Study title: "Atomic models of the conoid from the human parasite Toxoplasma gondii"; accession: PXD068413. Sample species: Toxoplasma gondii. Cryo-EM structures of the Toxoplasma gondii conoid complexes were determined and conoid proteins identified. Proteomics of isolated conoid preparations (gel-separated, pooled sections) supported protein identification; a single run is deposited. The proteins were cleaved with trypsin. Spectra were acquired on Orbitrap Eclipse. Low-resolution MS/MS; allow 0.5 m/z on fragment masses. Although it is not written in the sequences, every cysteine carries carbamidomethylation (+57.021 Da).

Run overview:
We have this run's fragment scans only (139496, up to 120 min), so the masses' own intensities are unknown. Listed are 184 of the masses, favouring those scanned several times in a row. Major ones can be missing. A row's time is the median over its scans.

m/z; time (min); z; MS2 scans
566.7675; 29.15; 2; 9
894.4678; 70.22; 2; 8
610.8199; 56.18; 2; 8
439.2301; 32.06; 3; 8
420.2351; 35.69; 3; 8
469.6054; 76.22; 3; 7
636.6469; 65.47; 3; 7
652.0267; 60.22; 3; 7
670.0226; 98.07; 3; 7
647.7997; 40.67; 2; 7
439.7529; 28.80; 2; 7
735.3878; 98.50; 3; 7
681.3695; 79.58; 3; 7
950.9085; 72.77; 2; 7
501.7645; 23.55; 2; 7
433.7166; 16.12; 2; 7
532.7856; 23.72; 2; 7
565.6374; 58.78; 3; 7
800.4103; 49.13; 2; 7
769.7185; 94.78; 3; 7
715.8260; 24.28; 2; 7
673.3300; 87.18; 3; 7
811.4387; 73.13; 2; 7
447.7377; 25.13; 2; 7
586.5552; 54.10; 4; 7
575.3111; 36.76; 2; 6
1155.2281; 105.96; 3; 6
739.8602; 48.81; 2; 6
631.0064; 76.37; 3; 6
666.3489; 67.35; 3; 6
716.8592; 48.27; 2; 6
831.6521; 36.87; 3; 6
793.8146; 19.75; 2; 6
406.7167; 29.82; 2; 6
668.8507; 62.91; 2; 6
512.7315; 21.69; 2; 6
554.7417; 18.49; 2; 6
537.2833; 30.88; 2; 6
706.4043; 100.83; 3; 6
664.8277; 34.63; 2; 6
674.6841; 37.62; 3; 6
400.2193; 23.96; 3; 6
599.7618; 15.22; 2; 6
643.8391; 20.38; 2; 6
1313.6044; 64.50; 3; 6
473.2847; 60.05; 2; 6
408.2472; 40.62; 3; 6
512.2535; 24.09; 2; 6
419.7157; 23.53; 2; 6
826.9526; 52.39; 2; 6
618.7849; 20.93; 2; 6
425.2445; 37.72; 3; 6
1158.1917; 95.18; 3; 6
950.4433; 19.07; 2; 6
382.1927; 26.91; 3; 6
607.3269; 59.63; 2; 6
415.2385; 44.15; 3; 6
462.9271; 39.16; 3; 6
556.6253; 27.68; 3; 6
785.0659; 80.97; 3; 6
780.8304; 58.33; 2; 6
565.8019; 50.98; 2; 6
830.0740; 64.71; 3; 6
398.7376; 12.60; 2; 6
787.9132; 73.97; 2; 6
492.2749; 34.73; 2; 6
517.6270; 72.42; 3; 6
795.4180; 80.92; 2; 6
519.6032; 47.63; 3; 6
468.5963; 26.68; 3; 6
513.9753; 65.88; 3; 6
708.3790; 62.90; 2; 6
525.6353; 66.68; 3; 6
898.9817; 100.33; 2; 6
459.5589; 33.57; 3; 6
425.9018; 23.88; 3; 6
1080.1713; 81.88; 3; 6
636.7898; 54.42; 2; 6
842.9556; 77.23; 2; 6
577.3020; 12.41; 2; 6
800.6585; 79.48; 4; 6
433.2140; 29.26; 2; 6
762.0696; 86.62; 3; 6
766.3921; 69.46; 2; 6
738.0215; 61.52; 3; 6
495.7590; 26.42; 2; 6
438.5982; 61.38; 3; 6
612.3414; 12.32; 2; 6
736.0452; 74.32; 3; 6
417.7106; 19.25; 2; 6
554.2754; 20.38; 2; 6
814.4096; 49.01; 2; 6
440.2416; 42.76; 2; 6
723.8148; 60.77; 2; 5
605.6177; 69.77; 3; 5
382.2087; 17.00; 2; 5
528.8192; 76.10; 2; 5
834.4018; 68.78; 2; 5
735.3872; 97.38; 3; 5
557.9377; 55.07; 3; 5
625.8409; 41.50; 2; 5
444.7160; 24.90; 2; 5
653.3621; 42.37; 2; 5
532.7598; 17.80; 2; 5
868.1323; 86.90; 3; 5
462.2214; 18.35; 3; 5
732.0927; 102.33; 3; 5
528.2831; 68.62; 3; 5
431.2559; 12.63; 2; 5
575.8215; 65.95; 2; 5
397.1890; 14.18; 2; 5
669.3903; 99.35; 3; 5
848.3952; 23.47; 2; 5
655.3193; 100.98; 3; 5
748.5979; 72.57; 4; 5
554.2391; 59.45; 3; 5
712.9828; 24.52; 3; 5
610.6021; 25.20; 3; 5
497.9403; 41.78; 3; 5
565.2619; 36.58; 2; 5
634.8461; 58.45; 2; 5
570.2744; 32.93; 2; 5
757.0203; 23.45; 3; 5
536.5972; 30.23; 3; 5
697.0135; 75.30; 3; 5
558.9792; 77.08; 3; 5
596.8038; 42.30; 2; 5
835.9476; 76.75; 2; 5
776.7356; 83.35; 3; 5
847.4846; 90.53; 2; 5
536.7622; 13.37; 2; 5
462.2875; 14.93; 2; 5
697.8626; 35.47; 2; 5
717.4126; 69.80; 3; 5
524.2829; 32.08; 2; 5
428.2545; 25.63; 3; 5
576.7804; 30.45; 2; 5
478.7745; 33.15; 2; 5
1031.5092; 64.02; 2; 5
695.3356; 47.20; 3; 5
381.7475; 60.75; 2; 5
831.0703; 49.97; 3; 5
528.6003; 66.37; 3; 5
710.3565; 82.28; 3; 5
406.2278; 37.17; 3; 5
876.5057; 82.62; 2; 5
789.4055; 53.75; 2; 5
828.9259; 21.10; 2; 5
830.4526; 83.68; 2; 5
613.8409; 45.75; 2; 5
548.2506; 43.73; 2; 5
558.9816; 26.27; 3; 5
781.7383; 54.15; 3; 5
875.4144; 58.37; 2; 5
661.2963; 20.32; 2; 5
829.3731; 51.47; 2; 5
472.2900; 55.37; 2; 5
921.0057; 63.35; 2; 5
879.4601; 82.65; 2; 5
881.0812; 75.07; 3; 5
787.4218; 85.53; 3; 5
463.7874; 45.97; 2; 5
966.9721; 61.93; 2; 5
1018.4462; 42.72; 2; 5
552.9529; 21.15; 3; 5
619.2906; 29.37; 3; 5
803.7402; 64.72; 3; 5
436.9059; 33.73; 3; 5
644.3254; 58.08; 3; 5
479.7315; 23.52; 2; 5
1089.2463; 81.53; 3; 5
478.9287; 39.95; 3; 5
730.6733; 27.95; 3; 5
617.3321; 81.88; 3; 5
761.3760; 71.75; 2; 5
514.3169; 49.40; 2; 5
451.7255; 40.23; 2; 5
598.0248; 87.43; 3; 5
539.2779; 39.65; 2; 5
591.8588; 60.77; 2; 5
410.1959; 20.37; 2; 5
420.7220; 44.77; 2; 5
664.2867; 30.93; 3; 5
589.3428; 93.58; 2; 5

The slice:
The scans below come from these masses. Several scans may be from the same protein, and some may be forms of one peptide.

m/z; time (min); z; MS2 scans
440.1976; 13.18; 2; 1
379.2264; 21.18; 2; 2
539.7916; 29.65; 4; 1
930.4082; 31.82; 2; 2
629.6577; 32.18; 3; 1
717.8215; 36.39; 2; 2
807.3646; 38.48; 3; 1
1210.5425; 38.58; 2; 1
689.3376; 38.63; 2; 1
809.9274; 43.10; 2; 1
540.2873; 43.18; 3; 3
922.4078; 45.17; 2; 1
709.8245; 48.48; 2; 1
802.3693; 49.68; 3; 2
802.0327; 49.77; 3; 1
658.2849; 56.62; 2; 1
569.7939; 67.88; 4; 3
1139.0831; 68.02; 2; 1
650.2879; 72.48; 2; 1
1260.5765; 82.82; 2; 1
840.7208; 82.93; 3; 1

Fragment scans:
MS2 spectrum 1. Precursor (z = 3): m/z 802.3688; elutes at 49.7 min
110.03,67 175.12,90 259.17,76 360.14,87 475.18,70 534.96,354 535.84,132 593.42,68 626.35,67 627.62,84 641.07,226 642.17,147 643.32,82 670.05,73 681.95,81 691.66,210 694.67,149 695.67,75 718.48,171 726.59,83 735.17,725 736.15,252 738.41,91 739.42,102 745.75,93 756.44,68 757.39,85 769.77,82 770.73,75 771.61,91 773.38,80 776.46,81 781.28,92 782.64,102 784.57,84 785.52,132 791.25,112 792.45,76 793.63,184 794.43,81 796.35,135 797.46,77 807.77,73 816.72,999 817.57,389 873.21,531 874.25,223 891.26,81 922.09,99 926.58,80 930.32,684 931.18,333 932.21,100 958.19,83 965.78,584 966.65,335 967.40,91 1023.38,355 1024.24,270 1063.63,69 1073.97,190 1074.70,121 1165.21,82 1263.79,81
Peak identities: y1 +R = 175.12, y9(2+) = 534.96, y11(2+) +PD = 641.07, y12(2+) +T = 691.66, y14(2+) +YS = 816.72, y15(2+) +L = 873.21, y16(2+) +N = 930.32, y17(2+) +A = 965.78, y19(2+) +TD = 1073.97, b3 +SGN = 259.17, b4 +T = 360.14, b5 +D = 475.18, b8 +ANL = 773.38, b8-NH3 = 756.44, y13(2+) or y6 = 735.17, b10 or y18(2+) = 1023.38, p-H2O(3+) = 796.35
Call: SGNTDANLYSTPDMTTRYPGSR isolated at M+1 (80%) / SGNTDAN[Deamidated]LYSTPDMTTRYPGSR (15%)

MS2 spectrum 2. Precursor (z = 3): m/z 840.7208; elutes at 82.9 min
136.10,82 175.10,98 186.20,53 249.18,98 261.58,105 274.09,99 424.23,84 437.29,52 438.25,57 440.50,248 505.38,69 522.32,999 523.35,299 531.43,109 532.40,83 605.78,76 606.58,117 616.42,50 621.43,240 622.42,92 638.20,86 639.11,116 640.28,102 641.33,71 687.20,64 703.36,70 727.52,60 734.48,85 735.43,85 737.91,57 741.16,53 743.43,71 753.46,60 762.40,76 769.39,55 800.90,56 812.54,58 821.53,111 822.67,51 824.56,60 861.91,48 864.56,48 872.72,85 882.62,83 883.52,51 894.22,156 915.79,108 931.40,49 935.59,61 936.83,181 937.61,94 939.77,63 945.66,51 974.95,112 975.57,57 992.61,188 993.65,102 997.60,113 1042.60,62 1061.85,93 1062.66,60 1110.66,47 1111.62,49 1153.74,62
Peak identities: y1 +R = 175.10, y4 +PYS = 522.32, y5 +V = 621.43, y6 +L = 734.48, y7 +S = 821.53, y8 +N = 935.59, y9 +G = 992.61, y14(2+) = 762.40, b3 +YLM[Oxidation] = 424.23, b6 +TDL = 753.46, b8 +ED = 997.60, b9 +L = 1110.66, b16(2+) = 894.22, y4-NH3 = 505.38, y9-NH3 = 975.57, b6-H2O = 735.43, a2 = 249.18, imm Y = 136.10, y4 M+1 = 523.35, y5 M+1 = 622.42, y7 M+1 = 822.67, y9 M+1 = 993.65
Call: YLM[Oxidation]TDLEDLDSSEGNSLVPYSR (99%)

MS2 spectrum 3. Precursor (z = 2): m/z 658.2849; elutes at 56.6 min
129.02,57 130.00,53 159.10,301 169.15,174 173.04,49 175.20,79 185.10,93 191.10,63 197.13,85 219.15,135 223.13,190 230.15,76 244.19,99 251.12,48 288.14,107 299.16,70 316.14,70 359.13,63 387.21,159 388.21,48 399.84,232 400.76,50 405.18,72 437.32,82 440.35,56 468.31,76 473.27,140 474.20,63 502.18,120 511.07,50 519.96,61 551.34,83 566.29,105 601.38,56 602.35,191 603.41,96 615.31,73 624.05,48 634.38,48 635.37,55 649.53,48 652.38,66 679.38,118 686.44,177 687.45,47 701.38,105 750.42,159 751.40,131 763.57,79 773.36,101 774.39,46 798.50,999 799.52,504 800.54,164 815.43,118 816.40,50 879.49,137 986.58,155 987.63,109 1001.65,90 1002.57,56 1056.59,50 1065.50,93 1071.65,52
Peak identities: y1 +R = 175.20, y5 = 679.38, y7 +EA = 879.49, y7(2+) = 440.35, y8 +W = 1065.50, b2 +SY = 251.12, b3 +W = 437.32, a2 = 223.13, y4 or b4 = 566.29, y6 or b6 = 750.42, p-H2O(2+) = 649.53, imm W = 159.10
Call: SYWEALDEM[Oxidation]R (90%)

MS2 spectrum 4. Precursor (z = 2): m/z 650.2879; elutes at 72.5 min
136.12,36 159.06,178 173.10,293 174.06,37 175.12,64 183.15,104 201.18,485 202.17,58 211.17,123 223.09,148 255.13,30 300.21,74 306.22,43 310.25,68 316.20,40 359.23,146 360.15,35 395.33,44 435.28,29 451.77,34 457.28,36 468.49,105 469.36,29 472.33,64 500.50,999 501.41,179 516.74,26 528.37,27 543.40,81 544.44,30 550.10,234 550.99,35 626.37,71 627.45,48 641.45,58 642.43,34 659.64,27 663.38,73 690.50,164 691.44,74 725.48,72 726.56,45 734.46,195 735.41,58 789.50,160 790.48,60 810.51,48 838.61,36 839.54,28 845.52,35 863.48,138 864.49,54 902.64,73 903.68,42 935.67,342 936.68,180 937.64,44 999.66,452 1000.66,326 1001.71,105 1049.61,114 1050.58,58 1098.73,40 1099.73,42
Compared with scan 3, the neutral mass is about 15.99 Da lighter. Recurring here: that scan's y1. Shifted by that mass: scan 3's y5 to 663.38, y7 to 863.48, y8 to 1049.61.
Peak identities: y1 +R = 175.12, y2 +M = 306.22, y3 +E = 435.28, y4 +D = 550.10, y5 +L = 663.38, y6 +A = 734.46, y7 +E = 863.48, y8 +W = 1049.61, y7-H2O = 845.52, a2 = 223.09, p-H2O(2+) = 641.45, imm Y = 136.12, imm W = 159.06, y4 M+1 = 550.99, y6 M+1 = 735.41, y7 M+1 = 864.49, y8 M+1 = 1050.58
Call: SYWEALDEMR (99%)

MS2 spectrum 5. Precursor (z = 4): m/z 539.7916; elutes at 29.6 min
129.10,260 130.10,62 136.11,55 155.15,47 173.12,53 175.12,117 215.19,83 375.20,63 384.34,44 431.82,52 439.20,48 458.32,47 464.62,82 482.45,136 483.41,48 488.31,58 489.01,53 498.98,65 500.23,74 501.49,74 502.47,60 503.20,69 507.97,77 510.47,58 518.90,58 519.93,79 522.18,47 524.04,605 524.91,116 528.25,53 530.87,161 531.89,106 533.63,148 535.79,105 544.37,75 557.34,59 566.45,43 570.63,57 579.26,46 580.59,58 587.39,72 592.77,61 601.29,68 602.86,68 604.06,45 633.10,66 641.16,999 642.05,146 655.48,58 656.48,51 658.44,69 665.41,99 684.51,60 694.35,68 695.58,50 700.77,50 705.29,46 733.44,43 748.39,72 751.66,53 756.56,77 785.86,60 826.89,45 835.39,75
Peak identities: y1 +R = 175.12, y3 +VT = 375.20, y4 +L = 488.31, y5 +V = 587.39, y11(2+) = 641.16, y13(2+) +GK = 733.44, b3 +LRN = 384.34, b6 +M[Oxidation]CG = 748.39, b13(3+) = 524.04, y12-H2O(3+) or y12-NH3(3+) = 464.62
Call: LRNM[Oxidation]CGKPLRPDDVLVTR (99%)

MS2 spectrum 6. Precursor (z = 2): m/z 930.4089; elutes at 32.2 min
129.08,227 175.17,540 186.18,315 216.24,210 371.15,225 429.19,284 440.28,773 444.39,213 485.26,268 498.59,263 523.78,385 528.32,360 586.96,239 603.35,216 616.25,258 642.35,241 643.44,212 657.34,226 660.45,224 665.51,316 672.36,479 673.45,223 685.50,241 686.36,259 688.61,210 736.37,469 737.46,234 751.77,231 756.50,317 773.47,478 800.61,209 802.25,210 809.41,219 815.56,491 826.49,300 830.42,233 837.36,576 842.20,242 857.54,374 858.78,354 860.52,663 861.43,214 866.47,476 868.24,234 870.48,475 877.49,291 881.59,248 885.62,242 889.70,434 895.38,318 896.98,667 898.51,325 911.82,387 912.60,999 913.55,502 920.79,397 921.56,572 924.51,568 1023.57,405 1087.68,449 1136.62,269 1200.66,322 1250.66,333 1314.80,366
Peak identities: y1 +R = 175.17, y6 = 736.37, y7 +T = 837.36, y8 +S = 924.51, y9 +Y = 1087.68, y10 +L = 1200.66, y11 +N = 1314.80, b7 = 660.45, b8 +L = 773.47, b10 +YS = 1023.57, b6-H2O = 528.32, b7-H2O = 642.35, p-H2O(2+) = 921.56, y6 M+1 = 737.46
Call: SGNTDANLYSTPDM[Oxidation]TTR (99%)

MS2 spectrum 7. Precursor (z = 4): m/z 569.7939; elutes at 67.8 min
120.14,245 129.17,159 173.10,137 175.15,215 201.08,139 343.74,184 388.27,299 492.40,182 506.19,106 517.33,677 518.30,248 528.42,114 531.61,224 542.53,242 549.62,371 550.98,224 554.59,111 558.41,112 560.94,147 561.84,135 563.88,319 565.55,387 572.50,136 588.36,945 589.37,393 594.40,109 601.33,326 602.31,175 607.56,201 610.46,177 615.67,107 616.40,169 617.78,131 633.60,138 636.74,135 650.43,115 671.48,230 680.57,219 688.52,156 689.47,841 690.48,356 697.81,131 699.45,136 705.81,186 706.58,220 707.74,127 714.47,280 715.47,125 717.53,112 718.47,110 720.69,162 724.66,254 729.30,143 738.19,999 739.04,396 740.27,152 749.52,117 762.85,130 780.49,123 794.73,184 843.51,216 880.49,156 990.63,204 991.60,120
Peak identities: y1 +R = 175.15, y3 +NV = 388.27, y4 +E = 517.33, y5 +A = 588.36, y6 +T = 689.47, y12(2+) = 717.53, b2 +VT = 201.08, b5 +RDE = 601.33, b6 +L = 714.47, b7 +E = 843.51, b8 +M[Oxidation] = 990.63, b10(2+) +KL = 616.40, b11(2+) +Q = 680.57, b12(2+) +D = 738.19, b13(2+) +L = 794.73, b14(3+) +T = 563.88, b15(2+) +A = 880.49, b9-H2O(2+) = 550.98, b10-H2O(2+) = 607.56, b11-H2O(2+) or y6-H2O = 671.48, p-H2O(4+) = 565.55, y4 M+1 = 518.30, y5 M+1 = 589.37, y6 M+1 = 690.48, b6 M+1 = 715.47, b8 M+1 = 991.60
Call: VTRDELEM[Oxidation]KLQDLTAENVR (99%)

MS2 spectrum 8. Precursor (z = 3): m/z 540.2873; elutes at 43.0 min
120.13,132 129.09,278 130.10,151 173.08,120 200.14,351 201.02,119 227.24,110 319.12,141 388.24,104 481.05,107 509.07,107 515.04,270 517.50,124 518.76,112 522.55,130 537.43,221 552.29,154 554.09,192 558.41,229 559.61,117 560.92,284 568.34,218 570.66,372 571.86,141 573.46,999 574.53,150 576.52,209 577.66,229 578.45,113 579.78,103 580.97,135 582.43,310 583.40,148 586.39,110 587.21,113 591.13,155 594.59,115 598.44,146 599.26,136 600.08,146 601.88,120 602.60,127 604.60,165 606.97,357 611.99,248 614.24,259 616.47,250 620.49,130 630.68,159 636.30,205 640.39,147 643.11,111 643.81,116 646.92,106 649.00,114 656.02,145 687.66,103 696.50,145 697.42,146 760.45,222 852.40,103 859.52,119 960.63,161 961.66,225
Peak identities: y4 = 517.50, y8 = 960.63, y8(2+) = 481.05, y9(2+) +L = 537.43, y10(2+) +S = 580.97, y12(2+) +CA = 696.50, a2 = 200.14, b3 or y3 = 388.24, y11(2+) or b11(2+) = 616.47, y6 or b7 = 760.45, y7 or b8 = 859.52
Call: NLCASLTVENEKLK (99%)

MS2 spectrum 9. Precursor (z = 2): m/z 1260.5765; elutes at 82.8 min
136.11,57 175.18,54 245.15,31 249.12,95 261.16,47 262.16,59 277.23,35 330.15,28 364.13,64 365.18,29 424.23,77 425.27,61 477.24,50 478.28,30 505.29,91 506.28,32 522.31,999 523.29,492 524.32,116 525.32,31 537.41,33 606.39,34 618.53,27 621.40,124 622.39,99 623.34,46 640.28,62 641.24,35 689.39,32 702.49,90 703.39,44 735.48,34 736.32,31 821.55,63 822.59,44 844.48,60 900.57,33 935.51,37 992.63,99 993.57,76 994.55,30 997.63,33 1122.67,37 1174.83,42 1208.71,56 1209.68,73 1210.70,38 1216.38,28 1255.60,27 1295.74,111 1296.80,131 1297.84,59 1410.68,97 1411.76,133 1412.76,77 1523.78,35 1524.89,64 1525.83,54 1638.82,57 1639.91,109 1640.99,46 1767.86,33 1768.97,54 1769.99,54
Same neutral mass as scan 2, at another charge and at about the same time. The peaks in common include scan 2's b3, y1, y4, y5, y7, y8 and y9.
Peak identities: y1 +R = 175.18, y2 +S = 262.16, y3 +Y = 425.27, y4 +P = 522.31, y5 +V = 621.40, y7 +SL = 821.55, y8 +N = 935.51, y9 +G = 992.63, y11 +SE = 1208.71, y12 +S = 1295.74, y13 +D = 1410.68, y14 +L = 1523.78, y15 +D = 1638.82, y16 +E = 1767.86, y20(2+) = 1122.67, b2 +YL = 277.23, b3 +M[Oxidation] = 424.23, b4 +T = 525.32, b5 +D = 640.28, y2-NH3 = 245.15, y4-NH3 = 505.29, b6-H2O = 735.48, a2 = 249.12, y4-NH3 M+1 = 506.28, y9 M+1 = 993.57
Call: YLM[Oxidation]TDLEDLDSSEGNSLVPYSR (99%)

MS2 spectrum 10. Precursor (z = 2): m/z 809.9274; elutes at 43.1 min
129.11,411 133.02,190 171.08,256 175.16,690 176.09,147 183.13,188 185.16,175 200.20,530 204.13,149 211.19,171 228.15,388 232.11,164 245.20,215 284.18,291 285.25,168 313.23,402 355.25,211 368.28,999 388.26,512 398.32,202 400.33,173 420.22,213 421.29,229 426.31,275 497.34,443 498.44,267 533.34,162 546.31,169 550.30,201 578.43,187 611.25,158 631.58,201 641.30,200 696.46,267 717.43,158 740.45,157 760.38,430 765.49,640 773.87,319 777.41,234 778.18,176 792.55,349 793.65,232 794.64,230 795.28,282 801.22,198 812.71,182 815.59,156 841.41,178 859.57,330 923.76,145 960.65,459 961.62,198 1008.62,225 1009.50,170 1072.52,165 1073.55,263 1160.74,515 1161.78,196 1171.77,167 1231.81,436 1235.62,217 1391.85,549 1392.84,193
Peak identities: y5 = 631.58, y7 +VE = 859.57, y8 +T = 960.65, y10 +SL = 1160.74, y11 +A = 1231.81, y12 +C = 1391.85, y12(2+) = 696.46, b2 +NL = 228.15, b3 +C = 388.26, b5 +AS = 546.31, y1-H2O = 129.11, b2-NH3 = 211.19, b6-H2O = 641.30, b8-H2O = 841.41, a2 = 200.20, b7 or y6 = 760.38, p-H2O(2+) = 801.22, y8 M+1 = 961.62, y10 M+1 = 1161.78, y12 M+1 = 1392.84
Call: NLCASLTVENEKLK (99%)

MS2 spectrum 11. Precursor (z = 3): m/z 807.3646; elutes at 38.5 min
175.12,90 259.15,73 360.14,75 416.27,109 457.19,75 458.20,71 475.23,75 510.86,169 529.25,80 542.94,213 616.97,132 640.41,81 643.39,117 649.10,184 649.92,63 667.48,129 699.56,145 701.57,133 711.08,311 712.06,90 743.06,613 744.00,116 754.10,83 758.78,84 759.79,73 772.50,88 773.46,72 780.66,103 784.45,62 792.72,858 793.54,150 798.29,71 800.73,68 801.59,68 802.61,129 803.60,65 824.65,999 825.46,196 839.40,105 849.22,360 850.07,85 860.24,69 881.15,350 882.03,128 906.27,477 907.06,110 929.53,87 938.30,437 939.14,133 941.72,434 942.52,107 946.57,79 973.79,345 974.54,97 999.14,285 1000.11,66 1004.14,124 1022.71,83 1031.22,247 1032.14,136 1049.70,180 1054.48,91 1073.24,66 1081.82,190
Peak identities: y1 +R = 175.12, y4 +PGS = 416.27, y9(2+) = 542.94, y11(2+) +PD = 649.10, y12(2+) +T = 699.56, y13(2+) +S = 743.06, y14(2+) +Y = 824.65, y15(2+) +L = 881.15, y16(2+) +N = 938.30, y17(2+) +A = 973.79, y18(2+) +D = 1031.22, y19(2+) +T = 1081.82, b3 +SGN = 259.15, b4 +T = 360.14, b5 +D = 475.23, b15(2+) = 792.72, b5-H2O = 457.19, b6-NH3 = 529.25
Call: SGNTDANLYSTPDM[Oxidation]TTRYPGSR (99%)

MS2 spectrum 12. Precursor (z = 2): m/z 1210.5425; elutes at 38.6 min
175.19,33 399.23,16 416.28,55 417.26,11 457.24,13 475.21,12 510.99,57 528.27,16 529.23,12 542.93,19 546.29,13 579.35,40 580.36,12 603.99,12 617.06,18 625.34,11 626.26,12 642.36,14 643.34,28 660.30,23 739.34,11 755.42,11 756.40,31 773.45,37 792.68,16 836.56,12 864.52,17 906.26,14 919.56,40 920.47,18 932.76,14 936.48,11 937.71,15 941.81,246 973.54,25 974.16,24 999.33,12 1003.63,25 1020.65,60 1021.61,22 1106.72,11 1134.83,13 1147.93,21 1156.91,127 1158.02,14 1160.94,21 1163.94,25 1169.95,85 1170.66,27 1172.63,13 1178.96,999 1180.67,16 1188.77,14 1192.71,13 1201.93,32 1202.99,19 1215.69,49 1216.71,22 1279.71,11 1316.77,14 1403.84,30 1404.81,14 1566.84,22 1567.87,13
Same neutral mass as scan 11, at another charge and at about the same time. Recurring here: that scan's y1, y4 and y17(2+).
Peak identities: y1 +R = 175.19, y4 +PGS = 416.28, y5 +Y = 579.35, y17(2+) = 973.54, b7 = 660.30, b8 +L = 773.45, b7-NH3 = 643.34, b8-NH3 = 756.40, b15-H2O = 1566.84, y4 M+1 = 417.26, y5 M+1 = 580.36, b15-H2O M+1 = 1567.87
Call: SGNTDANLYSTPDM[Oxidation]TTRYPGSR (90%)

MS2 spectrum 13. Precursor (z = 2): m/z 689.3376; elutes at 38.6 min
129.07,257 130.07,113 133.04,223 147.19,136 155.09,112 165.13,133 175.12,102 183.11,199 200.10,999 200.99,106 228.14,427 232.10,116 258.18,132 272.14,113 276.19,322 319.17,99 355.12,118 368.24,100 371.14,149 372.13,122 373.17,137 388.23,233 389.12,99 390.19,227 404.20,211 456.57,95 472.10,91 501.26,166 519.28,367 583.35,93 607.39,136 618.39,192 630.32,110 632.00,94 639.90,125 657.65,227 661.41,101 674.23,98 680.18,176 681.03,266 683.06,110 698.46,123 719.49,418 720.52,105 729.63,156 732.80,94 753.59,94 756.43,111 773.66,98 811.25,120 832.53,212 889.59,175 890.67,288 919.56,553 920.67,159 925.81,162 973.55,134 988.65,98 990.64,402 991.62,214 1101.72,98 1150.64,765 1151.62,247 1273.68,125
Compared with scan 10, the neutral mass is about 241.18 Da lighter. The peaks in common include scan 10's b2 and b3. Shifted by that mass: that scan's y5 to 390.19 (y3 here), y7 to 618.39 (y5 here), y8 to 719.49 (y6 here), y10 to 919.56 (y8 here), y11 to 990.64 (y9 here).
Peak identities: y1 +K = 147.19, y2 +E = 276.19, y3 +N = 390.19, y4 +E = 519.28, y5 +V = 618.39, y6 +T = 719.49, y7 +L = 832.53, y8 +S = 919.56, y9 +A = 990.64, y10 +C = 1150.64, b2 +NL = 228.14, b3 +C = 388.23, b9 = 988.65, y2-H2O = 258.18, y4-H2O = 501.26, y9-NH3 = 973.55, b3-NH3 = 371.14, a2 = 200.10, y6 M+1 = 720.52, y8 M+1 = 920.67, y9 M+1 = 991.62, y10 M+1 = 1151.62
Call: NLCASLTVENEK (99%)

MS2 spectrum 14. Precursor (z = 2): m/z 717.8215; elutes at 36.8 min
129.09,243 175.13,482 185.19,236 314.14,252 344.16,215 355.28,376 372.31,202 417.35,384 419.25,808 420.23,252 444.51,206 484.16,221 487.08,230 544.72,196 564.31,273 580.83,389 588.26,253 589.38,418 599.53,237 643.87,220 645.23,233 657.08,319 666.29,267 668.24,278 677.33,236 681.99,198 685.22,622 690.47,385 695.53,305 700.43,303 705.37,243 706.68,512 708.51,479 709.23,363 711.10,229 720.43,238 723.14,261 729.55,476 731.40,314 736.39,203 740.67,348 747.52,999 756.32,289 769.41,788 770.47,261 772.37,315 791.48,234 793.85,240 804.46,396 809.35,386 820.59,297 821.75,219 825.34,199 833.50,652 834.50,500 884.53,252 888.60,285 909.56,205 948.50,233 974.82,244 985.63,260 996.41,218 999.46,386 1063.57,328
Peak identities: y1 +R = 175.13, y3 +PM[Oxidation] = 419.25, y5 +GL = 589.38, y6 +M[Oxidation] = 736.39, y7 +P = 833.50, y7(2+) = 417.35, y8 +D = 948.50, y9 +D = 1063.57, b5 = 372.31, a5 = 344.16, p-H2O(2+) = 709.23, y3 M+1 = 420.23
Call: GSGGLDDPM[Oxidation]GLPM[Oxidation]R (99%)

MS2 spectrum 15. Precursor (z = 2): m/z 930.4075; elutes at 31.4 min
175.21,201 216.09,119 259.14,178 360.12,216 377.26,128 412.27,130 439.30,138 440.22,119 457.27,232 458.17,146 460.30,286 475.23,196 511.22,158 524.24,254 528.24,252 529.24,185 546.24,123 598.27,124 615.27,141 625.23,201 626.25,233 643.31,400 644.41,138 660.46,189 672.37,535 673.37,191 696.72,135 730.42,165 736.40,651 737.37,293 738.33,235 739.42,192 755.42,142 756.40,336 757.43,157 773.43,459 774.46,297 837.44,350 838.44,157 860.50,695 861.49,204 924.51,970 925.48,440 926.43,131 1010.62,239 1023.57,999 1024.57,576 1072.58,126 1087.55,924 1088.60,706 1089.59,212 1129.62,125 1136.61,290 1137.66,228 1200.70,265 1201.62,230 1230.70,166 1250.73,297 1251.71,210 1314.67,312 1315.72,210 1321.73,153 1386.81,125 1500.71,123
Same precursor as scan 6. Shared peaks include that scan's b10, y1, y6, y7, y8, y9, y10 and y11.
Peak identities: y1 +R = 175.21, y3 +TT = 377.26, y4 +M[Oxidation] = 524.24, y6 +PD = 736.40, y7 +T = 837.44, y8 +S = 924.51, y9 +Y = 1087.55, y10 +L = 1200.70, y11 +N = 1314.67, y13 +DA = 1500.71, b3 +SGN = 259.14, b4 +T = 360.12, b5 +D = 475.23, b6 +A = 546.24, b7 +N = 660.46, b8 +L = 773.43, b10 +YS = 1023.57, b5-H2O = 457.27, b6-H2O = 528.24, b7-NH3 = 643.31, b8-H2O = 755.42, b8-NH3 = 756.40, b7-NH3 M+1 = 644.41, y6 M+1 = 737.37, b8-NH3 M+1 = 757.43, b8 M+1 = 774.46, y7 M+1 = 838.44, y8 M+1 = 925.48, b10 M+1 = 1024.57, y9 M+1 = 1088.60, y10 M+1 = 1201.62, y11 M+1 = 1315.72
Call: SGNTDANLYSTPDM[Oxidation]TTR (99%)

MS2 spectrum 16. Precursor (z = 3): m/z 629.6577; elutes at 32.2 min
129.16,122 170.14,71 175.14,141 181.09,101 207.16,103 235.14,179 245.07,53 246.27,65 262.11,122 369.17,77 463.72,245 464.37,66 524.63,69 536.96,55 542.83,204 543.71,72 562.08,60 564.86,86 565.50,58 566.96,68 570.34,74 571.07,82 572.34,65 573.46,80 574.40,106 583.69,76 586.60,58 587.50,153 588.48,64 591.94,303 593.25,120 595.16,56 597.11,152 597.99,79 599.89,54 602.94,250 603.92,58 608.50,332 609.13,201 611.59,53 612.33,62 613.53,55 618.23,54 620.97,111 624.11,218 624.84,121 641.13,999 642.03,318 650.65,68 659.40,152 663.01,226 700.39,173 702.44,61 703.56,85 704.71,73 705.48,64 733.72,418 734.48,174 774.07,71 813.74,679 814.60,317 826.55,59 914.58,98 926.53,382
Compared with scan 5, the neutral mass is about 269.19 Da lighter. Recurring here: that scan's y1, y5, y11(2+) and y13(2+).
Peak identities: y1 +R = 175.14, y5 = 587.50, y6 +D = 702.44, y8 +PD = 914.58, y11(2+) +PLR = 641.13, y13(2+) +GK = 733.72, y14(2+) +C = 813.74, y14(3+) = 542.83, y15(3+) +M[Oxidation] = 591.94, b2 +NM[Oxidation] = 262.11, b10(2+) = 593.25, b12(2+) +DV = 700.39, y5-NH3 = 570.34, y5 M+1 = 588.48
Call: NM[Oxidation]CGKPLRPDDVLVTR (95%)

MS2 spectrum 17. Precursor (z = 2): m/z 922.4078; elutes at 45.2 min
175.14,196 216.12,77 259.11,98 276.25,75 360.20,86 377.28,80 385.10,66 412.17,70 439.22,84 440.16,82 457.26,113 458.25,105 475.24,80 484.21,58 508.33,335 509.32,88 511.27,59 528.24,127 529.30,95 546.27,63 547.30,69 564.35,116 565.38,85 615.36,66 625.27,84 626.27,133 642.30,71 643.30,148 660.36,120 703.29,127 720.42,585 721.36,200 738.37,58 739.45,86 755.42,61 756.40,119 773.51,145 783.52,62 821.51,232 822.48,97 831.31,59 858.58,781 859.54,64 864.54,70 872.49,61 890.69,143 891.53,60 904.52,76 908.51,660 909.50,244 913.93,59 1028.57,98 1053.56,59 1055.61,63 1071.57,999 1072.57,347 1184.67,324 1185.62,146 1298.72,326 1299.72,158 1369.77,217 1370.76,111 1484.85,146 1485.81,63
Compared with scan 15, this peptide measures about 16.00 Da lighter. Shared peaks include scan 15's b3, b4, b5, b6, b7, b8, y1 and y3. Moved by the same mass: scan 15's y4 to 508.33, y6 to 720.42, y7 to 821.51, y8 to 908.51, y9 to 1071.57.
Peak identities: y1 +R = 175.14, y2 +T = 276.25, y3 +T = 377.28, y4 +M = 508.33, y6 +PD = 720.42, y7 +T = 821.51, y8 +S = 908.51, y9 +Y = 1071.57, y10 +L = 1184.67, y11 +N = 1298.72, y12 +A = 1369.77, y13 +D = 1484.85, b3 +SGN = 259.11, b4 +T = 360.20, b5 +D = 475.24, b6 +A = 546.27, b7 +N = 660.36, b8 +L = 773.51, y9-H2O = 1053.56, b5-H2O = 457.26, b6-H2O = 528.24, b7-H2O = 642.30, b7-NH3 = 643.30, b8-H2O = 755.42, b8-NH3 = 756.40, y4 M+1 = 509.32, y6 M+1 = 721.36, y7 M+1 = 822.48, y8 M+1 = 909.50, y9 M+1 = 1072.57, y10 M+1 = 1185.62, y11 M+1 = 1299.72, y12 M+1 = 1370.76, y13 M+1 = 1485.81
Call: SGNTDANLYSTPDMTTR (99%)

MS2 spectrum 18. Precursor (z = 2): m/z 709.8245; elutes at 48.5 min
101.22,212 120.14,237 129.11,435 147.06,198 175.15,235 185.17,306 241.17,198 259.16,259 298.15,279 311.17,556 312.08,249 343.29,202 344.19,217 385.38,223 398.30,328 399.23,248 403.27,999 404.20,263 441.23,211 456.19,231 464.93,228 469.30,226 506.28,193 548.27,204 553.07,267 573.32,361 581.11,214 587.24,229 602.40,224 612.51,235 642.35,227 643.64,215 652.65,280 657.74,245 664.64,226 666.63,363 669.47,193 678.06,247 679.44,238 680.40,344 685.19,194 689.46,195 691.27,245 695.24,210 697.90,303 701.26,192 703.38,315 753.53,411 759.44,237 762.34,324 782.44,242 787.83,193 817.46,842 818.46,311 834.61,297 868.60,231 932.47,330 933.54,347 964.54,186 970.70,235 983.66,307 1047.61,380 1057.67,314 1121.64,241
Relative to scan 14, this peptide measures about 15.99 Da lighter. Shared peaks include that scan's y1. Moved by the same mass: scan 14's y3 to 403.27, y5 to 573.32, y7 to 817.46, y8 to 932.47, y9 to 1047.61.
Peak identities: y1 +R = 175.15, y3 +PM = 403.27, y5 +GL = 573.32, y7 +PM[Oxidation] = 817.46, y8 +D = 932.47, y9 +D = 1047.61, y10(2+) +L = 581.11, b4 = 259.16, b7 +LDD = 602.40, y6-NH3 = 703.38, b4-H2O = 241.17, b6-H2O = 469.30, a5 = 344.19, y3 M+1 = 404.20, y7 M+1 = 818.46
Call: GSGGLDDPM[Oxidation]GLPMR (99%)

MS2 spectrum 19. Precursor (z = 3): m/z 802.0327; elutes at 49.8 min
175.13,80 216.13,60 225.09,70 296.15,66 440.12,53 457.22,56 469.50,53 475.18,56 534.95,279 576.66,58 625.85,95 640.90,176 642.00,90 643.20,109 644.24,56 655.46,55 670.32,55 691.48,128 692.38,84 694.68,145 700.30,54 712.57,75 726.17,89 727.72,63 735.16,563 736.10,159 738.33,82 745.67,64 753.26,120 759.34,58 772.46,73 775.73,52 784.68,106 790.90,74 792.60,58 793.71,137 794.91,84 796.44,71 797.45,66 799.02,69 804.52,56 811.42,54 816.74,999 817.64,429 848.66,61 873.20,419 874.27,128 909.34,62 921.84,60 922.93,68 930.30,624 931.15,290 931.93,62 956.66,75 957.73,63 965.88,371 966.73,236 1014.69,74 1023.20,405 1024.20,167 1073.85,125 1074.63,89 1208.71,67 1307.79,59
Compared with scan 11, the neutral mass is about 16.00 Da lighter. Shared peaks include scan 11's b5 and y1. Moved by the same mass, divided by the ion's charge: that scan's b15(2+) to 784.68, y9(2+) to 534.95, y11(2+) to 640.90, y12(2+) to 691.48, y14(2+) to 816.74.
Peak identities: y1 +R = 175.13, y9(2+) = 534.95, y11(2+) +PD = 640.90, y12(2+) +T = 691.48, y14(2+) +YS = 816.74, y15(2+) +L = 873.20, y16(2+) +N = 930.30, y17(2+) +A = 965.88, y18(2+) +D = 1023.20, y19(2+) +T = 1073.85, b5 = 475.18, b15(2+) = 784.68, b5-H2O = 457.22, b7-NH3 = 643.20, y13(2+) or y6 = 735.16, b7-NH3 M+1 = 644.24
Call: SGNTDANLYSTPDMTTRYPGSR (99%)

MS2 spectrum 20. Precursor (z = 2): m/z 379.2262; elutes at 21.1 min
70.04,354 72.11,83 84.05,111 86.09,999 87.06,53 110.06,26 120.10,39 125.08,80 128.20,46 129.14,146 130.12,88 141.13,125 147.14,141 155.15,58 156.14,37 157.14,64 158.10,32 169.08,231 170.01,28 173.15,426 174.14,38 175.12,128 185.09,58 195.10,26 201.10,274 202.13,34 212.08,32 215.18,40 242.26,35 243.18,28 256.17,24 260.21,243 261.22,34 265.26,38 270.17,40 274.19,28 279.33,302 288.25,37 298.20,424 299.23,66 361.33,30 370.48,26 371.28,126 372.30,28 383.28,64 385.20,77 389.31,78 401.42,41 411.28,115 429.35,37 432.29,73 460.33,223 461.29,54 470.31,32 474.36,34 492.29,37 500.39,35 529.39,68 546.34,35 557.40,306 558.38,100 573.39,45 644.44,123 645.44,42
Peak identities: y1 +K = 147.14, y2 +L = 260.21, y3 +E = 389.31, y4 +A = 460.33, y5 +P = 557.40, y5(2+) = 279.33, y6 +S = 644.44, b2 +LS = 201.10, b3 +P = 298.20, y1-H2O = 129.14, y2-H2O = 242.26, y3-H2O = 371.28, a2 = 173.15, a3 = 270.17, a5 = 470.31, imm P = 70.04, y4 M+1 = 461.29, y5 M+1 = 558.38, y6 M+1 = 645.44
Call: LSPAELK (99%)

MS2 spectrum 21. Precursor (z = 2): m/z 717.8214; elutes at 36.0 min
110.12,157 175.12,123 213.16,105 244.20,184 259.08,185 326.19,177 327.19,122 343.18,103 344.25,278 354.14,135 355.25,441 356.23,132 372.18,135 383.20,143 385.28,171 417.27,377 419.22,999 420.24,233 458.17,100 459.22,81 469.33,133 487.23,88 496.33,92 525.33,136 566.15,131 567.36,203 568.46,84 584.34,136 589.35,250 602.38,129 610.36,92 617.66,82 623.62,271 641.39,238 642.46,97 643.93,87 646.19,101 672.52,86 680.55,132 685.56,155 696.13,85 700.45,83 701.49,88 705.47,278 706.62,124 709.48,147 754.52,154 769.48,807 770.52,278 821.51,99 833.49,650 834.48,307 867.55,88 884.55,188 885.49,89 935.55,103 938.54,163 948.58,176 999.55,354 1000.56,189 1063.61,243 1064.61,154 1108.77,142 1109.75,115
Same precursor as scan 14. Shared peaks include that scan's b5, y1, y3, y5, y7, y7(2+), y8 and y9.
Peak identities: y1 +R = 175.12, y3 +PM[Oxidation] = 419.22, y5 +GL = 589.35, y7 +PM[Oxidation] = 833.49, y7(2+) = 417.27, y8 +D = 948.58, y9 +D = 1063.61, b4 = 259.08, b5 +L = 372.18, b6 +D = 487.23, b7 +D = 602.38, b5-H2O = 354.14, b6-H2O = 469.33, b7-H2O = 584.34, a5 = 344.25, y3 M+1 = 420.24, y7 M+1 = 834.48, y9 M+1 = 1064.61
Call: GSGGLDDPM[Oxidation]GLPM[Oxidation]R (99%)

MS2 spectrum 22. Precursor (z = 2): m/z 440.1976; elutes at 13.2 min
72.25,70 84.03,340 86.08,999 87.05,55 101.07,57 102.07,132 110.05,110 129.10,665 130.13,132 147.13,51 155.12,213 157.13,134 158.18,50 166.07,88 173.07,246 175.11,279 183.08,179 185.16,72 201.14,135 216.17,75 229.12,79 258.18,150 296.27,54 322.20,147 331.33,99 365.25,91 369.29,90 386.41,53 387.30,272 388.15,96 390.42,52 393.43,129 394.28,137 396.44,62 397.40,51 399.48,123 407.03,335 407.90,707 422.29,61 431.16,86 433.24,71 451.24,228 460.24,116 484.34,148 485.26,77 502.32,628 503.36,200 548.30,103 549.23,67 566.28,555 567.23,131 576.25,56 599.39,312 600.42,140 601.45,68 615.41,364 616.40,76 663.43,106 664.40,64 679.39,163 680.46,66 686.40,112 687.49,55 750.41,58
Peak identities: y1 +R = 175.11, y2 +M[Oxidation] = 322.20, y3 +E = 451.24, y4 +D = 566.28, y5 +L = 679.39, y6 +A = 750.41, b2 +EA = 201.14, y1-H2O = 157.13, y3-H2O = 433.24, y4-H2O = 548.30, b2-H2O = 183.08, b3-H2O = 296.27, a1 = 102.07, a2 = 173.07, p-H2O(2+) = 431.16, imm L/I = 86.08, y4 M+1 = 567.23, y5 M+1 = 680.46
Call: EALDEM[Oxidation]R (98%)

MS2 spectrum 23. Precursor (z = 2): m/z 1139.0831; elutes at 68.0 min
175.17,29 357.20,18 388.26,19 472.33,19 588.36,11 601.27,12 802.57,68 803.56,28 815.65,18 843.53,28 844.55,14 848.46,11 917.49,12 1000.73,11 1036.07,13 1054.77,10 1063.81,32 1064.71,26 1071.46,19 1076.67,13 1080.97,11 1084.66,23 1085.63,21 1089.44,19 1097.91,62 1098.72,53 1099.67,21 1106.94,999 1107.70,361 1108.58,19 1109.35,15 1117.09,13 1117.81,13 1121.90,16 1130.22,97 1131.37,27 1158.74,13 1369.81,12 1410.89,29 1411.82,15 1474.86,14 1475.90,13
Peak identities: y1 +R = 175.17, y3 +NV = 388.26, y5 +AE = 588.36, y7 +LT = 802.57, y8 +D = 917.49, b4 = 472.33, b7 +ELE = 843.53, y7 M+1 = 803.56, b7 M+1 = 844.55
Call: VTRDELEM[Oxidation]KLQDLTAENVR isolated at M+1 (90%)

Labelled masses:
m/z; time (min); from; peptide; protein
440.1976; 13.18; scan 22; EALDEM[Oxidation]R; Uncharacterized protein (A0A7J6KA61)
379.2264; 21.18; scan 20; LSPAELK; Uncharacterized protein (A0A7J6KA61)
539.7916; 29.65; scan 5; LRNM[Oxidation]CGKPLRPDDVLVTR; Uncharacterized protein (A0A7J6KA61)
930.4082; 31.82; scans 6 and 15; SGNTDANLYSTPDM[Oxidation]TTR; Uncharacterized protein (A0A7J6KA61)
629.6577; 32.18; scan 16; NM[Oxidation]CGKPLRPDDVLVTR; Uncharacterized protein (A0A7J6KA61)
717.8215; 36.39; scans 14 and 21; GSGGLDDPM[Oxidation]GLPM[Oxidation]R; Uncharacterized protein (A0A7J6KA61)
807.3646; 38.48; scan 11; SGNTDANLYSTPDM[Oxidation]TTRYPGSR; Uncharacterized protein (A0A7J6KA61)
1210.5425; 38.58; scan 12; SGNTDANLYSTPDM[Oxidation]TTRYPGSR; Uncharacterized protein (A0A7J6KA61)
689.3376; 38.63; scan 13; NLCASLTVENEK; Uncharacterized protein (A0A7J6KA61)
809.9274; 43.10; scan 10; NLCASLTVENEKLK; Uncharacterized protein (A0A7J6KA61)
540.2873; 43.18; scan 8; NLCASLTVENEKLK; Uncharacterized protein (A0A7J6KA61)
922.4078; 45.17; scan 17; SGNTDANLYSTPDMTTR; Uncharacterized protein (A0A7J6KA61)
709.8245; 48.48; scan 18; GSGGLDDPM[Oxidation]GLPMR; Uncharacterized protein (A0A7J6KA61)
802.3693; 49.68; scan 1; SGNTDANLYSTPDMTTRYPGSR isolated at M+1 (uncertain); Uncharacterized protein (A0A7J6KA61)
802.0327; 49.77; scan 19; SGNTDANLYSTPDMTTRYPGSR; Uncharacterized protein (A0A7J6KA61)
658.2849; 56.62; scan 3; SYWEALDEM[Oxidation]R; Uncharacterized protein (A0A7J6KA61)
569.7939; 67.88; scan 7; VTRDELEM[Oxidation]KLQDLTAENVR; Uncharacterized protein (A0A7J6KA61)
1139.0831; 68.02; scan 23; VTRDELEM[Oxidation]KLQDLTAENVR isolated at M+1; Uncharacterized protein (A0A7J6KA61)
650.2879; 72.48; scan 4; SYWEALDEMR; Uncharacterized protein (A0A7J6KA61)
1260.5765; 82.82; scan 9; YLM[Oxidation]TDLEDLDSSEGNSLVPYSR; Uncharacterized protein (A0A7J6KA61)
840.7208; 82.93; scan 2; YLM[Oxidation]TDLEDLDSSEGNSLVPYSR; Uncharacterized protein (A0A7J6KA61)

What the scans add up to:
- Scans 1, 2, 3, 4, 5, 6, 7, 8, 9, 10, 11, 12, 13, 14, 15, 16, 17, 18, 19, 20, 21, 22 and 23: 12 peptides of Uncharacterized protein (TGRH88_031650, A0A7J6KA61). These scans cover residues 17-38, 42-63, 72-85, 100-106, 111-128, 135-158 and 188-206 of its 1232 residues.